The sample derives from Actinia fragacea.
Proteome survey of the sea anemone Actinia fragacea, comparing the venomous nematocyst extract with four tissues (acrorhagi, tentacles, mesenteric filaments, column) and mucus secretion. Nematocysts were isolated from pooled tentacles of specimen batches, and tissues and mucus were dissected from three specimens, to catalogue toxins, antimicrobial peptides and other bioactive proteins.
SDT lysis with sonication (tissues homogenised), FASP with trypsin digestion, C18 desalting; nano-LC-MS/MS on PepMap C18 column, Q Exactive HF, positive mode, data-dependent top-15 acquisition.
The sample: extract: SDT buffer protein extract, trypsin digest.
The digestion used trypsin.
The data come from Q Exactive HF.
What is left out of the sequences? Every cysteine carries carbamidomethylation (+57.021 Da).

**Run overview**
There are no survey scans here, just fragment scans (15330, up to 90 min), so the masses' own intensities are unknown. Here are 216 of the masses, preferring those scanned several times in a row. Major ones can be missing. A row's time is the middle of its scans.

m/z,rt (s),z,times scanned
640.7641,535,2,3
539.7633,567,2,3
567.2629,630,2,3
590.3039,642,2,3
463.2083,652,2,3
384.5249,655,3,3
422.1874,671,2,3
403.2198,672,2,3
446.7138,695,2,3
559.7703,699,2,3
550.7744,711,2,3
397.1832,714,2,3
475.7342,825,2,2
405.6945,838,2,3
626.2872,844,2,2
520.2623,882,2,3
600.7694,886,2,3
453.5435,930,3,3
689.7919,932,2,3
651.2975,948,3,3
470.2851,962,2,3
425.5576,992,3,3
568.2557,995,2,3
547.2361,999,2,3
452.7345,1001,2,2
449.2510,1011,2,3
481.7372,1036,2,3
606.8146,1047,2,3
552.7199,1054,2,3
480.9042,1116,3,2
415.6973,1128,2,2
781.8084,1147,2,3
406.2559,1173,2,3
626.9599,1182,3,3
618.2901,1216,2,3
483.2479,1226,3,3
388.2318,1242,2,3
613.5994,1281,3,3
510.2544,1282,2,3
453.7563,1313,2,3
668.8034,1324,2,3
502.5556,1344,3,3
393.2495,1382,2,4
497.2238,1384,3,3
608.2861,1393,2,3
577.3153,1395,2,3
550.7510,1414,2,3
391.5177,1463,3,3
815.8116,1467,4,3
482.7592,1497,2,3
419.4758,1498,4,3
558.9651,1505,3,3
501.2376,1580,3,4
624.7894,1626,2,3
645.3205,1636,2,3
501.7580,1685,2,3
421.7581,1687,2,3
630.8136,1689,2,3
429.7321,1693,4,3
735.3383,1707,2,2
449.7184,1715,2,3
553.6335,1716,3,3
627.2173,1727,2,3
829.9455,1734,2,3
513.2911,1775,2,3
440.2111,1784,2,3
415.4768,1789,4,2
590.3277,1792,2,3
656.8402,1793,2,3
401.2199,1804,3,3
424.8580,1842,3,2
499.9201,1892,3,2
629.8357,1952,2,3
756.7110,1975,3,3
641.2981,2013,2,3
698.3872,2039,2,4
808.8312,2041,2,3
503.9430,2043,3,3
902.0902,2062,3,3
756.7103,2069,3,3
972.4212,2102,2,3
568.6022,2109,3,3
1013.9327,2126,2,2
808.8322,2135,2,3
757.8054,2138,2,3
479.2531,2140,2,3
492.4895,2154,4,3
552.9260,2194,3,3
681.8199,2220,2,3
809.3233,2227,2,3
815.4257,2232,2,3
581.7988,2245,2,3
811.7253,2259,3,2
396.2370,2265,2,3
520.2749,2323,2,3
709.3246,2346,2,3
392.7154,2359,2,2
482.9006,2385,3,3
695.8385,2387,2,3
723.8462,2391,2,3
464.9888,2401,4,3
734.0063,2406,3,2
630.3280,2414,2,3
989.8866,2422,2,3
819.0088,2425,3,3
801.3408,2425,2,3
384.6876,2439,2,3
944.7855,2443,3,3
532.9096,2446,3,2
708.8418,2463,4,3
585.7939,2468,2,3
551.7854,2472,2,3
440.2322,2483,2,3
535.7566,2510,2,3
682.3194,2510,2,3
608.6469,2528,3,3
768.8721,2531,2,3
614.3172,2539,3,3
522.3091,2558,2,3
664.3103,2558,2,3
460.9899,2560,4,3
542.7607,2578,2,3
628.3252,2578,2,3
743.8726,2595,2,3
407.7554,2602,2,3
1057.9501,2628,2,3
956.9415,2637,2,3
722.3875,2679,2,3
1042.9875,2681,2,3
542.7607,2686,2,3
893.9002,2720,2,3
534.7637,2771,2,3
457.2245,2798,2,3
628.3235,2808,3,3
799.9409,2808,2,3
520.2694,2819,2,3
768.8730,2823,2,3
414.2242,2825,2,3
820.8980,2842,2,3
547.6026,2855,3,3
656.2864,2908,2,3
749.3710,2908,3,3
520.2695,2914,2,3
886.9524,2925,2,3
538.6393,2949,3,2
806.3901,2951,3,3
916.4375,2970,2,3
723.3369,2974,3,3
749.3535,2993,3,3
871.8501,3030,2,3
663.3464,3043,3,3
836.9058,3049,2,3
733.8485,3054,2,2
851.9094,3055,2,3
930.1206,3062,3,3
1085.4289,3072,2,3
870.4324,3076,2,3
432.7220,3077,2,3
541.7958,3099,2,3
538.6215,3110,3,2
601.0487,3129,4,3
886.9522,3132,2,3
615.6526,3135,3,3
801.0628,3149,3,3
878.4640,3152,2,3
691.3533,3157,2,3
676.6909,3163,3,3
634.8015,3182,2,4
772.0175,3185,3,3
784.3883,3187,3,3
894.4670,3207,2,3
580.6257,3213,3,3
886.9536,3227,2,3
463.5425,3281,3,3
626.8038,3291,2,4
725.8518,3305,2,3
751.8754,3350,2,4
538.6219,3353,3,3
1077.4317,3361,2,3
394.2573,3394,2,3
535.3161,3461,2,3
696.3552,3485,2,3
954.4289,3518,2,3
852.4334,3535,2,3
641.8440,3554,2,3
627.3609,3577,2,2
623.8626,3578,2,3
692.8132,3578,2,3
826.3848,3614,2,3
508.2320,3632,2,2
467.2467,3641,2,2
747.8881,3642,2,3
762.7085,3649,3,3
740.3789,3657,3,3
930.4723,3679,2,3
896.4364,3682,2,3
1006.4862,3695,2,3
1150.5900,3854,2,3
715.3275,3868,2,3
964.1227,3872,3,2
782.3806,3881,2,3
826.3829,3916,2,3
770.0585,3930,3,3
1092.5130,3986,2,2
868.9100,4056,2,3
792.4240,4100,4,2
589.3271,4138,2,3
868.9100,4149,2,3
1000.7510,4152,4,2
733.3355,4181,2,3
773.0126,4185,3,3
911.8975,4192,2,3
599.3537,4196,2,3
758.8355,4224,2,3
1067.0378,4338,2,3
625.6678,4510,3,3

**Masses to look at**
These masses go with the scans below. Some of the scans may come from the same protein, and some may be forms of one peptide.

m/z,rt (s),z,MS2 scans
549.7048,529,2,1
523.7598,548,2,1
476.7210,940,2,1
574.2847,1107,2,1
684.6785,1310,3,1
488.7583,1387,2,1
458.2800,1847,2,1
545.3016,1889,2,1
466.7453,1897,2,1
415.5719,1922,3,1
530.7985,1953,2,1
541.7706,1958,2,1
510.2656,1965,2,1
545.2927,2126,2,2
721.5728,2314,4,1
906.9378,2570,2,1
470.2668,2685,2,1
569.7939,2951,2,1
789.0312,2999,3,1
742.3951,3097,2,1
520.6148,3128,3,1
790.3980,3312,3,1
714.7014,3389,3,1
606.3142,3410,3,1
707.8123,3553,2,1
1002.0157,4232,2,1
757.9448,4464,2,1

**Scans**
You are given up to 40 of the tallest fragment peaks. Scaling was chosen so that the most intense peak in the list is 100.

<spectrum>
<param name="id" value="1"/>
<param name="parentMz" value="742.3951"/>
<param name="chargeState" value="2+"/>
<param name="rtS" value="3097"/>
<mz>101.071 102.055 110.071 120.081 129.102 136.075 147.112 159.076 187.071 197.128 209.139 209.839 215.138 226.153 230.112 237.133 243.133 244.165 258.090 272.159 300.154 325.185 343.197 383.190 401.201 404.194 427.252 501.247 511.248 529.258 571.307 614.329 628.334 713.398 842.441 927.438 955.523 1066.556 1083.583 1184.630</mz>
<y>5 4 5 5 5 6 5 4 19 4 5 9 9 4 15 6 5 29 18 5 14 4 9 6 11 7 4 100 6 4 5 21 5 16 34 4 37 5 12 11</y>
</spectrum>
Fragment matches: 147.112 -> y1 | 244.165 -> y2 | 404.194 -> y3 | 501.247 -> y4 | 614.329 -> y5 | 713.398 -> y6 | 842.441 -> y7 | 955.523 -> y8 | 1083.583 -> y9 | 1184.630 -> y10 | 187.071 -> b2 | 300.154 -> b3 | 401.201 -> b4 | 529.258 -> b5 | 129.102 -> y1-H2O | 226.153 -> y2-H2O | 1066.556 -> y9-NH3 | 383.190 -> b4-H2O | 511.248 -> b5-H2O | 159.076 -> a2 | 272.159 -> a3 | 197.128 -> internal IT-H2O | 215.138 -> internal IT | 230.112 -> internal TQ | 243.133 -> internal EI | 258.090 -> internal PC | 325.185 -> internal ITQ-H2O | 343.197 -> internal ITQ | 101.071 -> imm Q | 102.055 -> imm E
Ranked matches:
1. GEITQLEVIPCPK [0.99]
From: NPC intracellular cholesterol transporter 2-like (LOC116295019, A0A6P8HQC9, Actinia tenebrosa)

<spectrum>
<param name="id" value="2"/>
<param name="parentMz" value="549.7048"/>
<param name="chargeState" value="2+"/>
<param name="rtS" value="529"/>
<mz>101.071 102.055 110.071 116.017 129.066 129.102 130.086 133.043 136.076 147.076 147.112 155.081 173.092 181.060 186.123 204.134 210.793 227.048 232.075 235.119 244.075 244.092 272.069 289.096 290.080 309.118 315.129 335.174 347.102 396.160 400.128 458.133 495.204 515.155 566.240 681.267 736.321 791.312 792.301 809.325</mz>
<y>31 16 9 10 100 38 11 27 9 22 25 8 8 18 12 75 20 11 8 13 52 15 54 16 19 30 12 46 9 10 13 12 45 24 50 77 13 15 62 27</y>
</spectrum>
Fragment matches: 147.112 -> y1 | 204.134 -> y2 | 335.174 -> y3 | 495.204 -> y4 | 566.240 -> y5 | 681.267 -> y6 | 809.325 -> y7 | 290.080 -> b2 | 129.102 -> y1-H2O | 130.086 -> y1-NH3 | 186.123 -> y2-H2O | 791.312 -> y7-H2O | 792.301 -> y7-NH3 | 396.160 -> y7-H2O++ | 272.069 -> b2-H2O | 400.128 -> b3-H2O | 515.155 -> b4-H2O | 102.055 -> a1 | 232.075 -> internal AC | 244.092 -> internal QD | 289.096 -> internal CQ | 315.129 -> internal QDA | 347.102 -> internal DAC | 101.071 -> imm Q | 133.043 -> imm C(cam)
Ranked matches:
1. ECQDACMGK [0.99]
From: KappaPI-actitoxin-Avd3e-like (LOC116295041, A0A6P8HTQ4, Actinia tenebrosa)

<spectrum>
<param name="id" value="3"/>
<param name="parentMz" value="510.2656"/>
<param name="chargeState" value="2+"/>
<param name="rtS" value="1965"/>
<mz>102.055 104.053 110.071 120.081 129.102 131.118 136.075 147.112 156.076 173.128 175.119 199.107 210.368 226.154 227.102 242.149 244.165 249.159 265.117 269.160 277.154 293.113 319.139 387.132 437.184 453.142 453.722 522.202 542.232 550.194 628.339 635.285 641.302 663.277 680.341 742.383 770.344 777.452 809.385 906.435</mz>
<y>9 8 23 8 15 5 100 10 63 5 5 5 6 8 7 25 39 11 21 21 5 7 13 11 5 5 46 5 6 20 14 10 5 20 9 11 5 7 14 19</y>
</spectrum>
Fragment matches: 147.112 -> y1 | 244.165 -> y2 | 680.341 -> y5 | 809.385 -> y6 | 906.435 -> y7 | 453.722 -> y7++ | 663.277 -> b5 | 129.102 -> y1-H2O | 226.154 -> y2-H2O | 635.285 -> a5 | 199.107 -> internal PE-CO | 227.102 -> internal PE | 249.159 -> internal YI-CO | 277.154 -> internal YI | 387.132 -> internal PEC | 437.184 -> internal CYI | 453.142 -> internal ECY | 550.194 -> internal PECY | 102.055 -> imm E | 136.075 -> imm Y
Ranked matches:
1. IPECYIPK [0.99]
From: Muscle, skeletal receptor tyrosine protein kinase-like isoform X1 (LOC116299835, A0A6P8IEM5, Actinia tenebrosa)

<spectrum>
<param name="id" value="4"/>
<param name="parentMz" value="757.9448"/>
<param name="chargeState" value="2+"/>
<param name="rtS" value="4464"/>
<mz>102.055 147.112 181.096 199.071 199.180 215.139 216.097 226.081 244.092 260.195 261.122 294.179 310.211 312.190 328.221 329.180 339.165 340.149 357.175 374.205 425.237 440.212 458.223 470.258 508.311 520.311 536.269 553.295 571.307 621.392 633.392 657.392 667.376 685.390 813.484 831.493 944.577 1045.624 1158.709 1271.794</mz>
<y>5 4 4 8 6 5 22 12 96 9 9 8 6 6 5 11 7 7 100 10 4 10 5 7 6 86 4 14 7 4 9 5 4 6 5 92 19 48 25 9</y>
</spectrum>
Fragment matches: none
Ranked matches: none found

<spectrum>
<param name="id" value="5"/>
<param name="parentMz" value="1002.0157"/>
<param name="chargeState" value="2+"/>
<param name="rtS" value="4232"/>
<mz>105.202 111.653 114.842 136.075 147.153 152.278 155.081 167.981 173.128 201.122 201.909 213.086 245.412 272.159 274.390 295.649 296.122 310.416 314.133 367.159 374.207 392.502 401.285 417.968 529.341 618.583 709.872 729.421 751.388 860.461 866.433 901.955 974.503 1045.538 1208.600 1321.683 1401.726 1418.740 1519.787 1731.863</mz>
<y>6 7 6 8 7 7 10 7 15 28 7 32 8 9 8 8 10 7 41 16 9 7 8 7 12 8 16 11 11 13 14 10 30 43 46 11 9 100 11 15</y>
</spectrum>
Fragment matches: 401.285 -> y3 | 529.341 -> y4 | 729.421 -> y6 | 860.461 -> y7 | 974.503 -> y8 | 1045.538 -> y9 | 1208.600 -> y10 | 1321.683 -> y11 | 1418.740 -> y12 | 709.872 -> y12++ | 1519.787 -> y13 | 1731.863 -> y15 | 866.433 -> y15++ | 901.955 -> y16++ | 201.122 -> b2 | 272.159 -> b3 | 751.388 -> y13-H2O++ | 173.128 -> a2 | 213.086 -> internal PD | 296.122 -> internal PDT-H2O | 314.133 -> internal PDT | 374.207 -> internal PLY | 136.075 -> imm Y
Ranked matches:
1. SIAPDTPLYANMAEQIIR [0.99]
From: Muscle, skeletal receptor tyrosine protein kinase-like isoform X1 (LOC116299835, A0A6P8IEM5, Actinia tenebrosa)

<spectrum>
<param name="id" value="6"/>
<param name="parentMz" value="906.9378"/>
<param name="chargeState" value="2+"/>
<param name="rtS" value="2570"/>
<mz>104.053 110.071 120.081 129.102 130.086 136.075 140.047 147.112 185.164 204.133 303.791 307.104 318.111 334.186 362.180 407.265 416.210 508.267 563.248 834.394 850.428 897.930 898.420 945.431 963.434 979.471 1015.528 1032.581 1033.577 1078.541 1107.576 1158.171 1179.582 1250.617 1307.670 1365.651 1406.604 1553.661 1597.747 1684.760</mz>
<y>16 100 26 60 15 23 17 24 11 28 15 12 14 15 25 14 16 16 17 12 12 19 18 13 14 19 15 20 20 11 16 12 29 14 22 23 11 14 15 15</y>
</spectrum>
Fragment matches: none
Ranked matches: no confident match

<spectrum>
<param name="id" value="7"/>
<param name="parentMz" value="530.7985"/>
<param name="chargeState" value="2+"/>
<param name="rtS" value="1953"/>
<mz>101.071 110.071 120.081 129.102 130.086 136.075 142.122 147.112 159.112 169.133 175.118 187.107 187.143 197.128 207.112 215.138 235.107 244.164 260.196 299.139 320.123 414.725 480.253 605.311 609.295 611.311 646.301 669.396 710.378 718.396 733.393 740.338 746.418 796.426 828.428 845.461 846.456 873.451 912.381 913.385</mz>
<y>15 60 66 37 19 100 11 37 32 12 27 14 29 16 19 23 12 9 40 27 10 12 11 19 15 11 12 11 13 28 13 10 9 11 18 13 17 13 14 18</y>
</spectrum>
Fragment matches: 147.112 -> y1 | 260.196 -> y2 | 605.311 -> y5 | 718.396 -> y6 | 846.456 -> y7 | 215.138 -> b2 | 129.102 -> y1-H2O | 130.086 -> y1-NH3 | 414.725 -> y7-H2O++ | 197.128 -> b2-H2O | 187.143 -> a2 | 101.071 -> imm Q
Ranked matches:
1. LTQLTEDLK [0.99]
From: Protein phosphatase 1 regulatory subunit 12B (LOC116303719, A0A6P8IQ19, Actinia tenebrosa)

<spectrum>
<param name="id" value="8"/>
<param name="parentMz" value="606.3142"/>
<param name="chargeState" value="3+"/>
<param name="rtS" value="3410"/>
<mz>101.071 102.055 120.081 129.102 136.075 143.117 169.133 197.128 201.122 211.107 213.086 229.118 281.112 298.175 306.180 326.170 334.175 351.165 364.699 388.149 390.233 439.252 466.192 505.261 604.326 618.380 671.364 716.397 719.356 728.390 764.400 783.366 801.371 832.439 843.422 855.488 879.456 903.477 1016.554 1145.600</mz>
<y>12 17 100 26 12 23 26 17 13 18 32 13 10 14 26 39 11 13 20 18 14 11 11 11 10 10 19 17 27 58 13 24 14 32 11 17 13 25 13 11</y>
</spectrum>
Fragment matches: 390.233 -> y3 | 505.261 -> y4 | 604.326 -> y5 | 719.356 -> y6 | 832.439 -> y7 | 903.477 -> y8 | 1016.554 -> y9 | 1145.600 -> y10 | 671.364 -> y12++ | 801.371 -> b7 | 129.102 -> y1-H2O | 388.149 -> b3-NH3 | 783.366 -> b7-H2O | 101.071 -> a1 | 169.133 -> internal PV-CO | 197.128 -> internal PV | 201.122 -> internal VE-CO | 211.107 -> internal VE-H2O | 229.118 -> internal VE | 326.170 -> internal PVE | 439.252 -> internal PVEL | 102.055 -> imm E | 120.081 -> imm F
Ranked matches:
1. QEFAPVELAIDVDKDK [0.99]
From: Titin-like isoform X3 (LOC116288075, A0A6P8HDK5, Actinia tenebrosa)

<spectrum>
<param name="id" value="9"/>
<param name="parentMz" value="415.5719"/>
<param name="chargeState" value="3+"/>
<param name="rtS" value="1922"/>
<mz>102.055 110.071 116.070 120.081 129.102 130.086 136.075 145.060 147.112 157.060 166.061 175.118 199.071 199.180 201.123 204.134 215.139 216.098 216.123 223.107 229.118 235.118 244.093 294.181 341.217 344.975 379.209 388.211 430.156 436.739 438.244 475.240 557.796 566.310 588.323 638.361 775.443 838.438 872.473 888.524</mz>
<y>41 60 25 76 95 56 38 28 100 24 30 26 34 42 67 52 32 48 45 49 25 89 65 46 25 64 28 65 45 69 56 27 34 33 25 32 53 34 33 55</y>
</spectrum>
Fragment matches: 147.112 -> y1 | 294.181 -> y2 | 775.443 -> y6 | 888.524 -> y7 | 566.310 -> y9++ | 129.102 -> y1-H2O | 130.086 -> y1-NH3 | 557.796 -> y9-NH3++ | 102.055 -> imm E | 120.081 -> imm F
Ranked matches:
1. INELVRPEFK [0.99]
From: Titin-like isoform X3 (LOC116288075, A0A6P8HDK5, Actinia tenebrosa)

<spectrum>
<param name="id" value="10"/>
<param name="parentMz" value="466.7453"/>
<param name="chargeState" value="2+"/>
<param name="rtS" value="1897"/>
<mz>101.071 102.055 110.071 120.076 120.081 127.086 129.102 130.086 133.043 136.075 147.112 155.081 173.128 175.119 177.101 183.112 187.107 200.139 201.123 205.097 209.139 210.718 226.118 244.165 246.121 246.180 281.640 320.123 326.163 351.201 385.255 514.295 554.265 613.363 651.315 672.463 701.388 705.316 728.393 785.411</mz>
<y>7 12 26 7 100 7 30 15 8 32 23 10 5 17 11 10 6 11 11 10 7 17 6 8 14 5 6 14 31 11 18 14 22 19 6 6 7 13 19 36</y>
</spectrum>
Fragment matches: 175.119 -> y1 | 385.255 -> y3 | 514.295 -> y4 | 613.363 -> y5 | 728.393 -> y6 | 785.411 -> y7 | 205.097 -> b2 | 320.123 -> b3 | 177.101 -> a2 | 102.055 -> imm E | 120.081 -> imm F
Ranked matches:
1. FGDVEPIR [0.99]
From: Uncharacterized protein LOC116305851 isoform X1 (LOC116305851, A0A6P8IWC8, Actinia tenebrosa)

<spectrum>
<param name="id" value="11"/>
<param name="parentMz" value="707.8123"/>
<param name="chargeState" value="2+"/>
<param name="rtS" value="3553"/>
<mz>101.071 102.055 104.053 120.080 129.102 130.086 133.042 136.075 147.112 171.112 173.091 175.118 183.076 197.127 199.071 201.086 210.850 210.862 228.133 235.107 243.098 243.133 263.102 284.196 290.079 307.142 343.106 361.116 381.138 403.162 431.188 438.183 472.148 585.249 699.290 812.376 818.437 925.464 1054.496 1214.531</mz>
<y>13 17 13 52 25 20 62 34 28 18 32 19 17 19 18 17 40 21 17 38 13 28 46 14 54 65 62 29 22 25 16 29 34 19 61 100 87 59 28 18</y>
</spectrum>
Fragment matches: 147.112 -> y1 | 307.142 -> y2 | 438.183 -> y3 | 585.249 -> y4 | 699.290 -> y5 | 812.376 -> y6 | 925.464 -> y7 | 1054.496 -> y8 | 1214.531 -> y9 | 201.086 -> b2 | 361.116 -> b3 | 129.102 -> y1-H2O | 130.086 -> y1-NH3 | 183.076 -> b2-H2O | 343.106 -> b3-H2O | 472.148 -> b4-H2O | 102.055 -> a1 | 173.091 -> a2 | 228.133 -> internal LN | 243.133 -> internal EI | 290.079 -> internal CE | 403.162 -> internal CEI | 104.053 -> imm M | 120.080 -> imm F | 133.042 -> imm C(cam)
Ranked matches:
1. EACEILNFMCK [0.99]
From: Muscle, skeletal receptor tyrosine protein kinase-like isoform X1 (LOC116299835, A0A6P8IEM5, Actinia tenebrosa)

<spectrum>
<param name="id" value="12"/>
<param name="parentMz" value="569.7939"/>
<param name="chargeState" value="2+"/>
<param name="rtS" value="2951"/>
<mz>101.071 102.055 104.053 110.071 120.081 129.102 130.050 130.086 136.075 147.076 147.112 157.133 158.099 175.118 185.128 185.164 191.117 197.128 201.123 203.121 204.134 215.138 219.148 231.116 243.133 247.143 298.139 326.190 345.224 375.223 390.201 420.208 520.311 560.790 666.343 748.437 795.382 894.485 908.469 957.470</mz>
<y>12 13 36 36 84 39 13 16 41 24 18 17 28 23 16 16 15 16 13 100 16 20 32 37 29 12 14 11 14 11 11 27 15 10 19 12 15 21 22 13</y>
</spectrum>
Fragment matches: 147.112 -> y1 | 204.134 -> y2 | 420.208 -> y4 | 666.343 -> y6 | 795.382 -> y7 | 908.469 -> y8 | 231.116 -> b2 | 129.102 -> y1-H2O | 130.086 -> y1-NH3 | 326.190 -> b3-H2O | 203.121 -> a2 | 560.790 -> parent-H2O++ | 215.138 -> internal LE-CO | 219.148 -> internal FV-CO | 243.133 -> internal LE | 247.143 -> internal FV | 390.201 -> internal LEF | 102.055 -> imm E | 104.053 -> imm M | 120.081 -> imm F
Ranked matches:
1. MVLEFVSEGK [0.99]
From: Titin-like isoform X3 (LOC116288075, A0A6P8HDK5, Actinia tenebrosa)

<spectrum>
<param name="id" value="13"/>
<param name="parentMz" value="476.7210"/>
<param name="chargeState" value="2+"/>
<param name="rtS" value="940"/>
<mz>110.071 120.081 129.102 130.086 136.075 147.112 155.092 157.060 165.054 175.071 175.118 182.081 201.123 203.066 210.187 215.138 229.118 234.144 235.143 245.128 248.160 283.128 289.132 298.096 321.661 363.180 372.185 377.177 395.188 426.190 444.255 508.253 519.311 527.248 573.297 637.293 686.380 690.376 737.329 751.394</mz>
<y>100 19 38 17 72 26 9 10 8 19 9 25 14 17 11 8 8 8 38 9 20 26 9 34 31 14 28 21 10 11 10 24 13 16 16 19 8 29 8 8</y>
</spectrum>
Fragment matches: 182.081 -> y1 | 283.128 -> y2 | 527.248 -> y4 | 298.096 -> b2 | 426.190 -> b3 | 377.177 -> b6-H2O++ | 110.071 -> imm H | 120.081 -> imm F | 136.075 -> imm Y
Ranked matches:
1. HCKPFTY [0.85]
2. something else [0.15]
From: KappaPI-actitoxin-Avd3e-like (LOC116295041, A0A6P8HTQ4, Actinia tenebrosa)

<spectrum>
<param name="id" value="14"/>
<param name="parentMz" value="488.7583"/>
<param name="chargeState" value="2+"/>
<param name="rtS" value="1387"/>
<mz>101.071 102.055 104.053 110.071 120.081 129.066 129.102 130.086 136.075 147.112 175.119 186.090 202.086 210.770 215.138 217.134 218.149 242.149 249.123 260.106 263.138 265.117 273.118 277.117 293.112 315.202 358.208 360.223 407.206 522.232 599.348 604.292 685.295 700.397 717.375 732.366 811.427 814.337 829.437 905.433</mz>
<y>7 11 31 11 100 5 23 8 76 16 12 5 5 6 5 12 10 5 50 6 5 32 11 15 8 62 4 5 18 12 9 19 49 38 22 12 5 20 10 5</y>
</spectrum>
Fragment matches: 147.112 -> y1 | 218.149 -> y2 | 315.202 -> y3 | 599.348 -> y6 | 700.397 -> y7 | 829.437 -> y8 | 277.117 -> b2 | 129.102 -> y1-H2O | 130.086 -> y1-NH3 | 811.427 -> y8-H2O | 249.123 -> a2 | 273.118 -> internal TGN | 102.055 -> imm E | 120.081 -> imm F
Ranked matches:
1. FETGNIPAK [0.99]
From: Endothelin-converting enzyme 2-like (LOC116293611, A0A6P8HWH2, Actinia tenebrosa)

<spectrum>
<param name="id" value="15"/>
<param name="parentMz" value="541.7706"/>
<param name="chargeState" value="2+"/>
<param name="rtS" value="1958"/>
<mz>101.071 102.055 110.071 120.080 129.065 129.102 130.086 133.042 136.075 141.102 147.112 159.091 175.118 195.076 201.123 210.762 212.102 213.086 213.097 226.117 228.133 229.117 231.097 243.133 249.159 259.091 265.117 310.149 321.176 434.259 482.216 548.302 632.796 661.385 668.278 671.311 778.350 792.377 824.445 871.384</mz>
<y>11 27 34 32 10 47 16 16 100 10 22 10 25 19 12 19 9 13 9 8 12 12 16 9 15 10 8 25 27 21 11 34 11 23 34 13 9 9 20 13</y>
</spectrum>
Fragment matches: 147.112 -> y1 | 321.176 -> y3 | 434.259 -> y4 | 548.302 -> y5 | 661.385 -> y6 | 824.445 -> y7 | 259.091 -> b2 | 129.102 -> y1-H2O | 130.086 -> y1-NH3 | 102.055 -> a1 | 231.097 -> a2 | 201.123 -> internal LS | 228.133 -> internal LN | 136.075 -> imm Y
Ranked matches:
1. EEYLNLSSK [0.99]
From: Endothelin-converting enzyme 2-like (LOC116293611, A0A6P8HWH2, Actinia tenebrosa)

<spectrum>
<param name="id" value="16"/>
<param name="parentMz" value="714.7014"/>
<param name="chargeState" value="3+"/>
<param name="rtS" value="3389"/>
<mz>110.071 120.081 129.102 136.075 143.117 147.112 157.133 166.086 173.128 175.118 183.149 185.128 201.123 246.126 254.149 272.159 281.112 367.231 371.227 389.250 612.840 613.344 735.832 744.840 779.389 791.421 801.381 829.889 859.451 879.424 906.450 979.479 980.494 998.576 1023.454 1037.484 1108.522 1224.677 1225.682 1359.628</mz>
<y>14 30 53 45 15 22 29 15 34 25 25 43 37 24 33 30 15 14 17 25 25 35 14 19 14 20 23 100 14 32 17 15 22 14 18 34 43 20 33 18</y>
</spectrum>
Fragment matches: 175.118 -> y1 | 389.250 -> y3 | 791.421 -> y7 | 906.450 -> y8 | 1037.484 -> y9 | 1108.522 -> y10 | 1359.628 -> y13 | 744.840 -> y14++ | 801.381 -> y15++ | 829.889 -> y16++ | 879.424 -> y17++ | 979.479 -> y19++ | 185.128 -> b2 | 272.159 -> b3 | 735.832 -> y14-H2O++ | 254.149 -> b3-H2O | 367.231 -> b4-H2O | 157.133 -> a2 | 173.128 -> internal SL-CO | 201.123 -> internal SL | 371.227 -> internal ASLV | 110.071 -> imm H
Ranked matches:
1. IASLVGIEGGHAMDSSLDTLR [0.99]
From: Dipeptidase (LOC116300617, A0A6P8IF81, Actinia tenebrosa)

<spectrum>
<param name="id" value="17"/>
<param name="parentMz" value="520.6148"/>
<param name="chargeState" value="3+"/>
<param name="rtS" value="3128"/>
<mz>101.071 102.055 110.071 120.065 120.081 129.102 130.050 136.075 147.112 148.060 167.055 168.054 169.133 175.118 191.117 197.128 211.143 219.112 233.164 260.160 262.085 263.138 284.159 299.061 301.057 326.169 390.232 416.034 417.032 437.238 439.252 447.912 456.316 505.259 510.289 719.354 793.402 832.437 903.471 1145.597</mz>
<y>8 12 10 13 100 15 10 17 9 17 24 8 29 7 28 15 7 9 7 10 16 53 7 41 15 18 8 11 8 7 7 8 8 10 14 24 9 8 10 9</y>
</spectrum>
Against scan 8, this peptide measures about 257.10 Da lighter. Shared peaks include scan 8's y3, y4, y6, y7, y8 and y10.
Fragment matches: 147.112 -> y1 | 390.232 -> y3 | 505.259 -> y4 | 719.354 -> y6 | 832.437 -> y7 | 903.471 -> y8 | 1145.597 -> y10 | 447.912 -> y12+++ | 219.112 -> b2 | 129.102 -> y1-H2O | 191.117 -> a2 | 326.169 -> internal PVE | 439.252 -> internal PVEL | 510.289 -> internal PVELA | 102.055 -> imm E | 120.081 -> imm F
Ranked matches:
1. FAPVELAIDVDKDK [0.99]
From: Titin-like isoform X3 (LOC116288075, A0A6P8HDK5, Actinia tenebrosa)

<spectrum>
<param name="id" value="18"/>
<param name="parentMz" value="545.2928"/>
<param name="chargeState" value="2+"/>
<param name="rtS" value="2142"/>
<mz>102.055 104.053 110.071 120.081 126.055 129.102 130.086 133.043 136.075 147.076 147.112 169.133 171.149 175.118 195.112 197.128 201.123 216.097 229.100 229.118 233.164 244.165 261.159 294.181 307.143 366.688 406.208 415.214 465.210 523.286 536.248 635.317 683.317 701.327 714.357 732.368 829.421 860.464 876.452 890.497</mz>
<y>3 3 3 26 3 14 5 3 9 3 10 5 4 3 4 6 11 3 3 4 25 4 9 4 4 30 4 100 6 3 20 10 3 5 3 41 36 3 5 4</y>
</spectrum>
Fragment matches: 147.112 -> y1 | 307.143 -> y2 | 465.210 -> y4 | 536.248 -> y5 | 635.317 -> y6 | 732.368 -> y7 | 366.688 -> y7++ | 829.421 -> y8 | 415.214 -> y8++ | 261.159 -> b2 | 129.102 -> y1-H2O | 130.086 -> y1-NH3 | 714.357 -> y7-H2O | 406.208 -> y8-H2O++ | 233.164 -> a2 | 169.133 -> internal PV-CO | 195.112 -> internal PP | 197.128 -> internal PV | 294.181 -> internal PPV | 523.286 -> internal PPVAGT | 120.081 -> imm F | 133.043 -> imm C(cam)
Ranked matches:
1. LFPPVAGTCK [0.99]
From: KappaPI-actitoxin-Avd3e-like (LOC116295041, A0A6P8HTQ4, Actinia tenebrosa)

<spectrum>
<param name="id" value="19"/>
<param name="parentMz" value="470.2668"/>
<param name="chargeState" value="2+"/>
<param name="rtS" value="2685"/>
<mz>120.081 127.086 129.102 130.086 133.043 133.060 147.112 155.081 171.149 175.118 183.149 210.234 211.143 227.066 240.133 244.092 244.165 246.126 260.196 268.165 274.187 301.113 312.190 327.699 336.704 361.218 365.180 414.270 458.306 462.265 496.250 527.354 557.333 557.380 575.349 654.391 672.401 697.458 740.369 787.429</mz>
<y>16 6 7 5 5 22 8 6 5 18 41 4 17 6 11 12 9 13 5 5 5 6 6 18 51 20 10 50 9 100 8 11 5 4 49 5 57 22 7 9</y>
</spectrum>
Fragment matches: 175.118 -> y1 | 274.187 -> y2 | 361.218 -> y3 | 462.265 -> y4 | 575.349 -> y5 | 672.401 -> y6 | 336.704 -> y6++ | 365.180 -> b4 | 557.333 -> y5-H2O | 654.391 -> y6-H2O | 327.699 -> y6-H2O++ | 240.133 -> a3 | 183.149 -> internal PL-CO | 211.143 -> internal PL | 312.190 -> internal PLT
Ranked matches:
1. [-17.0265]-QGVPLTSVR [0.99]
From: Small ubiquitin-related modifier (LOC116302933, A0A6P8IMG7, Actinia tenebrosa)
Probable second peptide in the scan: DQGIIPGIK, charge 2, m/z 470.78; its peaks: 147.112 -> y1 | 244.092 -> b2 | 260.196 -> y2 | 301.113 -> b3 | 414.270 -> y4 | 527.354 -> y5 | 697.458 -> y7

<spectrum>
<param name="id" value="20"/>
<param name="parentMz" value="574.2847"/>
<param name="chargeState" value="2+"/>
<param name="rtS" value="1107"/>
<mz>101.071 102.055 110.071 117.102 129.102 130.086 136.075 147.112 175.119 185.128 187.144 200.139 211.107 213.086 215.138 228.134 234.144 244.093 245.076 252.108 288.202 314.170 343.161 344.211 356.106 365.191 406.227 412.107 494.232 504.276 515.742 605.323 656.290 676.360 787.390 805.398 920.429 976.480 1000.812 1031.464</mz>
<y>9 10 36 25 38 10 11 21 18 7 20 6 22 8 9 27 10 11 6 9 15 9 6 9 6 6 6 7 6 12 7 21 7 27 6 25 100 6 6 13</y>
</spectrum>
Fragment matches: 175.119 -> y1 | 288.202 -> y2 | 504.276 -> y4 | 605.323 -> y5 | 676.360 -> y6 | 805.398 -> y7 | 920.429 -> y8 | 228.134 -> b2 | 343.161 -> b3 | 787.390 -> y7-H2O | 1031.464 -> y9-NH3 | 515.742 -> y9-H2O++ | 211.107 -> b2-NH3 | 200.139 -> a2 | 244.093 -> internal QD | 245.076 -> internal DE | 101.071 -> imm Q | 102.055 -> imm E
Ranked matches:
1. VQDEATSELR [0.99]
From: Shootin-1-like isoform X1 (LOC116308419, A0A6P8J4T2, Actinia tenebrosa)

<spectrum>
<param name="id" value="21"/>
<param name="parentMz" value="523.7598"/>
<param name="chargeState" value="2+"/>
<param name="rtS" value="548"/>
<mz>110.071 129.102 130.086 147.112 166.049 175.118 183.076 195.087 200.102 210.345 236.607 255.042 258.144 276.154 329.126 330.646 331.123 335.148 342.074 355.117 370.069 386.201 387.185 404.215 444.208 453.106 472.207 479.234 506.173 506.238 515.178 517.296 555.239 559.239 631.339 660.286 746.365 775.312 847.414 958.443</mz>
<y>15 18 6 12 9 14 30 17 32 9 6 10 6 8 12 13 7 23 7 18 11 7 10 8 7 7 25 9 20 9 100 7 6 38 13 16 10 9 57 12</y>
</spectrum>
Fragment matches: 147.112 -> y1 | 276.154 -> y2 | 404.215 -> y3 | 517.296 -> y4 | 631.339 -> y5 | 746.365 -> y6 | 847.414 -> y7 | 200.102 -> b2 | 129.102 -> y1-H2O | 130.086 -> y1-NH3 | 258.144 -> y2-H2O | 386.201 -> y3-H2O | 387.185 -> y3-NH3 | 958.443 -> y8-NH3 | 479.234 -> y8-H2O++ | 183.076 -> b2-NH3 | 331.123 -> internal TDN | 444.208 -> internal TDNL
Ranked matches:
1. AQTDNLQEK [0.99]
From: HIV Tat-specific factor 1-like (LOC116301984, A0A6P8IJX9, Actinia tenebrosa)

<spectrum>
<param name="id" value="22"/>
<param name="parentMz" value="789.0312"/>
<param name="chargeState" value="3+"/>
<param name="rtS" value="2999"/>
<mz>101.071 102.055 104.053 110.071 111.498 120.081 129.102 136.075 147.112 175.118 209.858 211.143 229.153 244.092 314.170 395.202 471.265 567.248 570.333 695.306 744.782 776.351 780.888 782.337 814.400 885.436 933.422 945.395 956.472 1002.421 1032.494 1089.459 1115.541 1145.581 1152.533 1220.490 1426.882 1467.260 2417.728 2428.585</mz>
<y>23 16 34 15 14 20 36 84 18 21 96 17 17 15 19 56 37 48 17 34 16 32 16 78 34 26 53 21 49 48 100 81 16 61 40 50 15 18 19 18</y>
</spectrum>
Fragment matches: 175.118 -> y1 | 395.202 -> y3 | 567.248 -> y5 | 695.306 -> y6 | 782.337 -> y7 | 945.395 -> y8 | 1002.421 -> y9 | 1089.459 -> y10 | 1220.490 -> y11 | 933.422 -> b8 | 1032.494 -> b9 | 1145.581 -> b10 | 244.092 -> internal QD | 101.071 -> imm Q | 102.055 -> imm E | 104.053 -> imm M | 120.081 -> imm F | 136.075 -> imm Y
Ranked matches:
1. KFLQDGDEVIMSGYSQGDGYR [0.99]
From: Fumarylacetoacetase (LOC116295459, A0A6P8HUT2, Actinia tenebrosa)

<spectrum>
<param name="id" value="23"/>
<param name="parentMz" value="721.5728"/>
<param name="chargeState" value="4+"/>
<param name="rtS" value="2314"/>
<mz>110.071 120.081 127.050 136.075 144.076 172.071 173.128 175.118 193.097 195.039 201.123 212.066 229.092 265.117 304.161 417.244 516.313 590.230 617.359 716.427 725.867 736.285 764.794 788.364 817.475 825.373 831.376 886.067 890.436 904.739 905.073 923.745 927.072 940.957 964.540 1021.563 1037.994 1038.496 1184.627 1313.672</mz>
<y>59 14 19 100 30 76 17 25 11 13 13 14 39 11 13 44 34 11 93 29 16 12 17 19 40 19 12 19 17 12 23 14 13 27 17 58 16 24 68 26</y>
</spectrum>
Fragment matches: 175.118 -> y1 | 304.161 -> y2 | 417.244 -> y3 | 516.313 -> y4 | 617.359 -> y5 | 716.427 -> y6 | 817.475 -> y7 | 964.540 -> y8 | 1021.563 -> y9 | 1184.627 -> y10 | 1313.672 -> y11 | 725.867 -> y12++ | 890.436 -> y16++ | 940.957 -> y17++ | 1037.994 -> y19++ | 788.364 -> y21+++ | 831.376 -> y22+++ | 904.739 -> y24+++ | 923.745 -> y25+++ | 172.071 -> b2 | 229.092 -> b3 | 212.066 -> b3-NH3 | 144.076 -> a2 | 173.128 -> internal TV-CO | 201.123 -> internal TV | 110.071 -> imm H | 120.081 -> imm F | 136.075 -> imm Y | 905.073 -> y24+++ iso1 | 1038.496 -> y19++ iso1
Ranked matches:
1. NGGYECQGHTGGSQHEYGFTVTVIER [0.99]
From: Uncharacterized protein LOC116305851 isoform X1 (LOC116305851, A0A6P8IWC8, Actinia tenebrosa)

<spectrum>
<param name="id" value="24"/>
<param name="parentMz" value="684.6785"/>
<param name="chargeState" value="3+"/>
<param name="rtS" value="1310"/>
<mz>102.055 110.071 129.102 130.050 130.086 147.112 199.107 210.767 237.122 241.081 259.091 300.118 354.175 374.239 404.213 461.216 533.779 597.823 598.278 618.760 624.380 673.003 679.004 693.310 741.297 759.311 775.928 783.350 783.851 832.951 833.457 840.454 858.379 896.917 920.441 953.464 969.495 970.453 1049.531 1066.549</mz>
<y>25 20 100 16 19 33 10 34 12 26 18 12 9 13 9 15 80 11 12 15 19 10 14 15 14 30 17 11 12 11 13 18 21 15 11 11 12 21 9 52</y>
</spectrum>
Fragment matches: 147.112 -> y1 | 374.239 -> y3 | 624.380 -> y5 | 840.454 -> y7 | 969.495 -> y8 | 1066.549 -> y9 | 533.779 -> y9++ | 597.823 -> y10++ | 775.928 -> y13++ | 832.951 -> y14++ | 130.050 -> b1 | 259.091 -> b2 | 759.311 -> b6 | 858.379 -> b7 | 783.350 -> b13++ | 896.917 -> b15++ | 953.464 -> b16++ | 129.102 -> y1-H2O | 130.086 -> y1-NH3 | 1049.531 -> y9-NH3 | 241.081 -> b2-H2O | 741.297 -> b6-H2O | 598.278 -> b10-NH3++ | 102.055 -> a1 | 679.004 -> parent-NH3+++ | 110.071 -> imm H | 783.851 -> b13++ iso1 | 833.457 -> y14++ iso1
Ranked matches:
1. [+42.0106]-SEENKEVKPESEHINLK [0.99]
From: Small ubiquitin-related modifier (LOC116302933, A0A6P8IMG7, Actinia tenebrosa)

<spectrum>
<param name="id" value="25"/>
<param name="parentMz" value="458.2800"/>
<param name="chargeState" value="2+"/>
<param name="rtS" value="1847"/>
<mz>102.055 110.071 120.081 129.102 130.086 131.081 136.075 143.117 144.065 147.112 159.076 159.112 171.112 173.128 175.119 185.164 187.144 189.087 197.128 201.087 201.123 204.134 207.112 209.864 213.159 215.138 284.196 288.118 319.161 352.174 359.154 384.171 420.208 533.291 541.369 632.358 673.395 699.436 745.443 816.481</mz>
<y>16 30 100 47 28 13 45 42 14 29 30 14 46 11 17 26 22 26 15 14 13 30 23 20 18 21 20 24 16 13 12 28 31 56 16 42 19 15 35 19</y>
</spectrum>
Fragment matches: 147.112 -> y1 | 204.134 -> y2 | 319.161 -> y3 | 420.208 -> y4 | 533.291 -> y5 | 632.358 -> y6 | 745.443 -> y7 | 816.481 -> y8 | 171.112 -> b2 | 284.196 -> b3 | 129.102 -> y1-H2O | 130.086 -> y1-NH3 | 143.117 -> a2
Ranked matches:
1. VAIVLTDGK [0.99]
From: Uncharacterized protein LOC116289639 (LOC116289639, A0A6P8HA47, Actinia tenebrosa)

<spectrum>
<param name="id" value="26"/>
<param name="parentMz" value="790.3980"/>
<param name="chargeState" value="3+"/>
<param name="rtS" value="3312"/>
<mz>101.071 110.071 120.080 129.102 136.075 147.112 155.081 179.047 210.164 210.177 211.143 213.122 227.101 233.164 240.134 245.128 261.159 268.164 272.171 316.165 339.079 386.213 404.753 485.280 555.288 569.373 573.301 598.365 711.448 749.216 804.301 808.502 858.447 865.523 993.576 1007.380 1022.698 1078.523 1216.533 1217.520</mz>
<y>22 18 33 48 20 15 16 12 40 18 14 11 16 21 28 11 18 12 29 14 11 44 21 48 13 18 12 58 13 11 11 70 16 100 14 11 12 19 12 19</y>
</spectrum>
Fragment matches: 272.171 -> y2 | 386.213 -> y3 | 485.280 -> y4 | 598.365 -> y5 | 711.448 -> y6 | 808.502 -> y7 | 404.753 -> y7++ | 865.523 -> y8 | 993.576 -> y9 | 573.301 -> b5 | 240.134 -> b2-H2O | 555.288 -> b5-H2O | 155.081 -> internal GP | 211.143 -> internal PL | 227.101 -> internal PE | 245.128 -> internal PF | 268.164 -> internal GPL | 316.165 -> internal PFA | 101.071 -> imm Q | 120.080 -> imm F
Ranked matches:
1. EKPFAPEFEGDEQGPLLVNPR [0.90]
From: Titin-like isoform X3 (LOC116288075, A0A6P8HDK5, Actinia tenebrosa)

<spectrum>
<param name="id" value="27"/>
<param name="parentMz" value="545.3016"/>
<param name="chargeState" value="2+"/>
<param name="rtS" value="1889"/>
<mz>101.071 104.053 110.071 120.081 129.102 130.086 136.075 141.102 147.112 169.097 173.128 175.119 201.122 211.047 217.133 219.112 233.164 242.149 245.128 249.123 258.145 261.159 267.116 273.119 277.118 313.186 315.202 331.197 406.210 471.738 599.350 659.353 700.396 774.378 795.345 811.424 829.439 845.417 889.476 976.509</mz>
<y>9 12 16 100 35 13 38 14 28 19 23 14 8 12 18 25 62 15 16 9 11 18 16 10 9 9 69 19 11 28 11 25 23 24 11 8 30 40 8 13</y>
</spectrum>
Compared with scan 14, this peptide measures about 113.09 Da heavier. Shared peaks include that scan's y1, y3, y6, y7 and y8.
Fragment matches: 147.112 -> y1 | 315.202 -> y3 | 599.350 -> y6 | 700.396 -> y7 | 829.439 -> y8 | 976.509 -> y9 | 261.159 -> b2 | 129.102 -> y1-H2O | 130.086 -> y1-NH3 | 201.122 -> y2-NH3 | 811.424 -> y8-H2O | 233.164 -> a2 | 141.102 -> internal PA-CO | 169.097 -> internal PA | 249.123 -> internal FE-CO | 273.119 -> internal TGN | 277.118 -> internal FE | 120.081 -> imm F
Ranked matches:
1. IFETGNIPAK [0.99]
From: Endothelin-converting enzyme 2-like (LOC116293611, A0A6P8HWH2, Actinia tenebrosa)

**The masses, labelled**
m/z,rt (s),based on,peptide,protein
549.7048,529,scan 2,ECQDACMGK,KappaPI-actitoxin-Avd3e-like (A0A6P8HTQ4)
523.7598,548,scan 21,AQTDNLQEK,HIV Tat-specific factor 1-like (A0A6P8IJX9)
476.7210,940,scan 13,HCKPFTY,KappaPI-actitoxin-Avd3e-like (A0A6P8HTQ4)
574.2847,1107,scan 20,VQDEATSELR,Shootin-1-like isoform X1 (A0A6P8J4T2)
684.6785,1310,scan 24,[+42.0106]-SEENKEVKPESEHINLK,Small ubiquitin-related modifier (A0A6P8IMG7)
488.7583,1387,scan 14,FETGNIPAK,Endothelin-converting enzyme 2-like (A0A6P8HWH2)
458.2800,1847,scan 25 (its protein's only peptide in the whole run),VAIVLTDGK,Uncharacterized protein LOC116289639 (A0A6P8HA47) (rests on one peptide)
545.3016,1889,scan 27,IFETGNIPAK,Endothelin-converting enzyme 2-like (A0A6P8HWH2)
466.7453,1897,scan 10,FGDVEPIR,Uncharacterized protein LOC116305851 isoform X1 (A0A6P8IWC8)
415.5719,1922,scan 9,INELVRPEFK,Titin-like isoform X3 (A0A6P8HDK5)
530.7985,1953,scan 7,LTQLTEDLK,Protein phosphatase 1 regulatory subunit 12B (A0A6P8IQ19)
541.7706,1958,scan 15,EEYLNLSSK,Endothelin-converting enzyme 2-like (A0A6P8HWH2)
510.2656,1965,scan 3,IPECYIPK,"Muscle, skeletal receptor tyrosine protein kinase-like isoform X1 (A0A6P8IEM5)"
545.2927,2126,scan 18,LFPPVAGTCK,KappaPI-actitoxin-Avd3e-like (A0A6P8HTQ4)
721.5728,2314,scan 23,NGGYECQGHTGGSQHEYGFTVTVIER,Uncharacterized protein LOC116305851 isoform X1 (A0A6P8IWC8)
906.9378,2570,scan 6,not assigned,-
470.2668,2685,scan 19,[-17.0265]-QGVPLTSVR,Small ubiquitin-related modifier (A0A6P8IMG7)
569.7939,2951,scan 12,MVLEFVSEGK,Titin-like isoform X3 (A0A6P8HDK5)
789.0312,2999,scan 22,KFLQDGDEVIMSGYSQGDGYR,Fumarylacetoacetase (A0A6P8HUT2)
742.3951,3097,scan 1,GEITQLEVIPCPK,NPC intracellular cholesterol transporter 2-like (A0A6P8HQC9)
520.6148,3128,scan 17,FAPVELAIDVDKDK,Titin-like isoform X3 (A0A6P8HDK5)
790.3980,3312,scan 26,EKPFAPEFEGDEQGPLLVNPR,Titin-like isoform X3 (A0A6P8HDK5)
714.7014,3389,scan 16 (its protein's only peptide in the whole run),IASLVGIEGGHAMDSSLDTLR,Dipeptidase (A0A6P8IF81) (rests on one peptide)
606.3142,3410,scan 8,QEFAPVELAIDVDKDK,Titin-like isoform X3 (A0A6P8HDK5)
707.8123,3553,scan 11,EACEILNFMCK,"Muscle, skeletal receptor tyrosine protein kinase-like isoform X1 (A0A6P8IEM5)"
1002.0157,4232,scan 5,SIAPDTPLYANMAEQIIR,"Muscle, skeletal receptor tyrosine protein kinase-like isoform X1 (A0A6P8IEM5)"
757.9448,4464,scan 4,not assigned,-

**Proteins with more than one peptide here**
- Scans 2, 13 and 18: 3 peptides of KappaPI-actitoxin-Avd3e-like (LOC116295041, A0A6P8HTQ4, Actinia tenebrosa). These scans cover residues 70-78, 82-91 and 105-111 of its 136 residues.
- Scans 3, 5 and 11: 3 peptides of Muscle, skeletal receptor tyrosine protein kinase-like isoform X1 (LOC116299835, A0A6P8IEM5, Actinia tenebrosa). These scans cover residues 70-87, 147-157 and 211-218 of its 356 residues.
- Scans 8, 9, 12, 17 and 26: 5 peptides of Titin-like isoform X3 (LOC116288075, A0A6P8HDK5, Actinia tenebrosa). These scans cover residues 3865-3878, 4004-4019, 4222-4231, 6134-6143 and 6233-6253 of its 15255 residues.
- Scans 10 and 23: 2 peptides of Uncharacterized protein LOC116305851 isoform X1 (LOC116305851, A0A6P8IWC8, Actinia tenebrosa). These scans cover residues 51-58 and 96-121 of its 409 residues.
- Scans 14, 15 and 27: 3 peptides of Endothelin-converting enzyme 2-like (LOC116293611, A0A6P8HWH2, Actinia tenebrosa). These scans cover residues 157-166 and 263-271 of its 530 residues.
- Scans 19 and 24: 2 peptides of Small ubiquitin-related modifier (LOC116302933, A0A6P8IMG7, Actinia tenebrosa). These scans cover residues 2-18 and 48-56 of its 91 residues.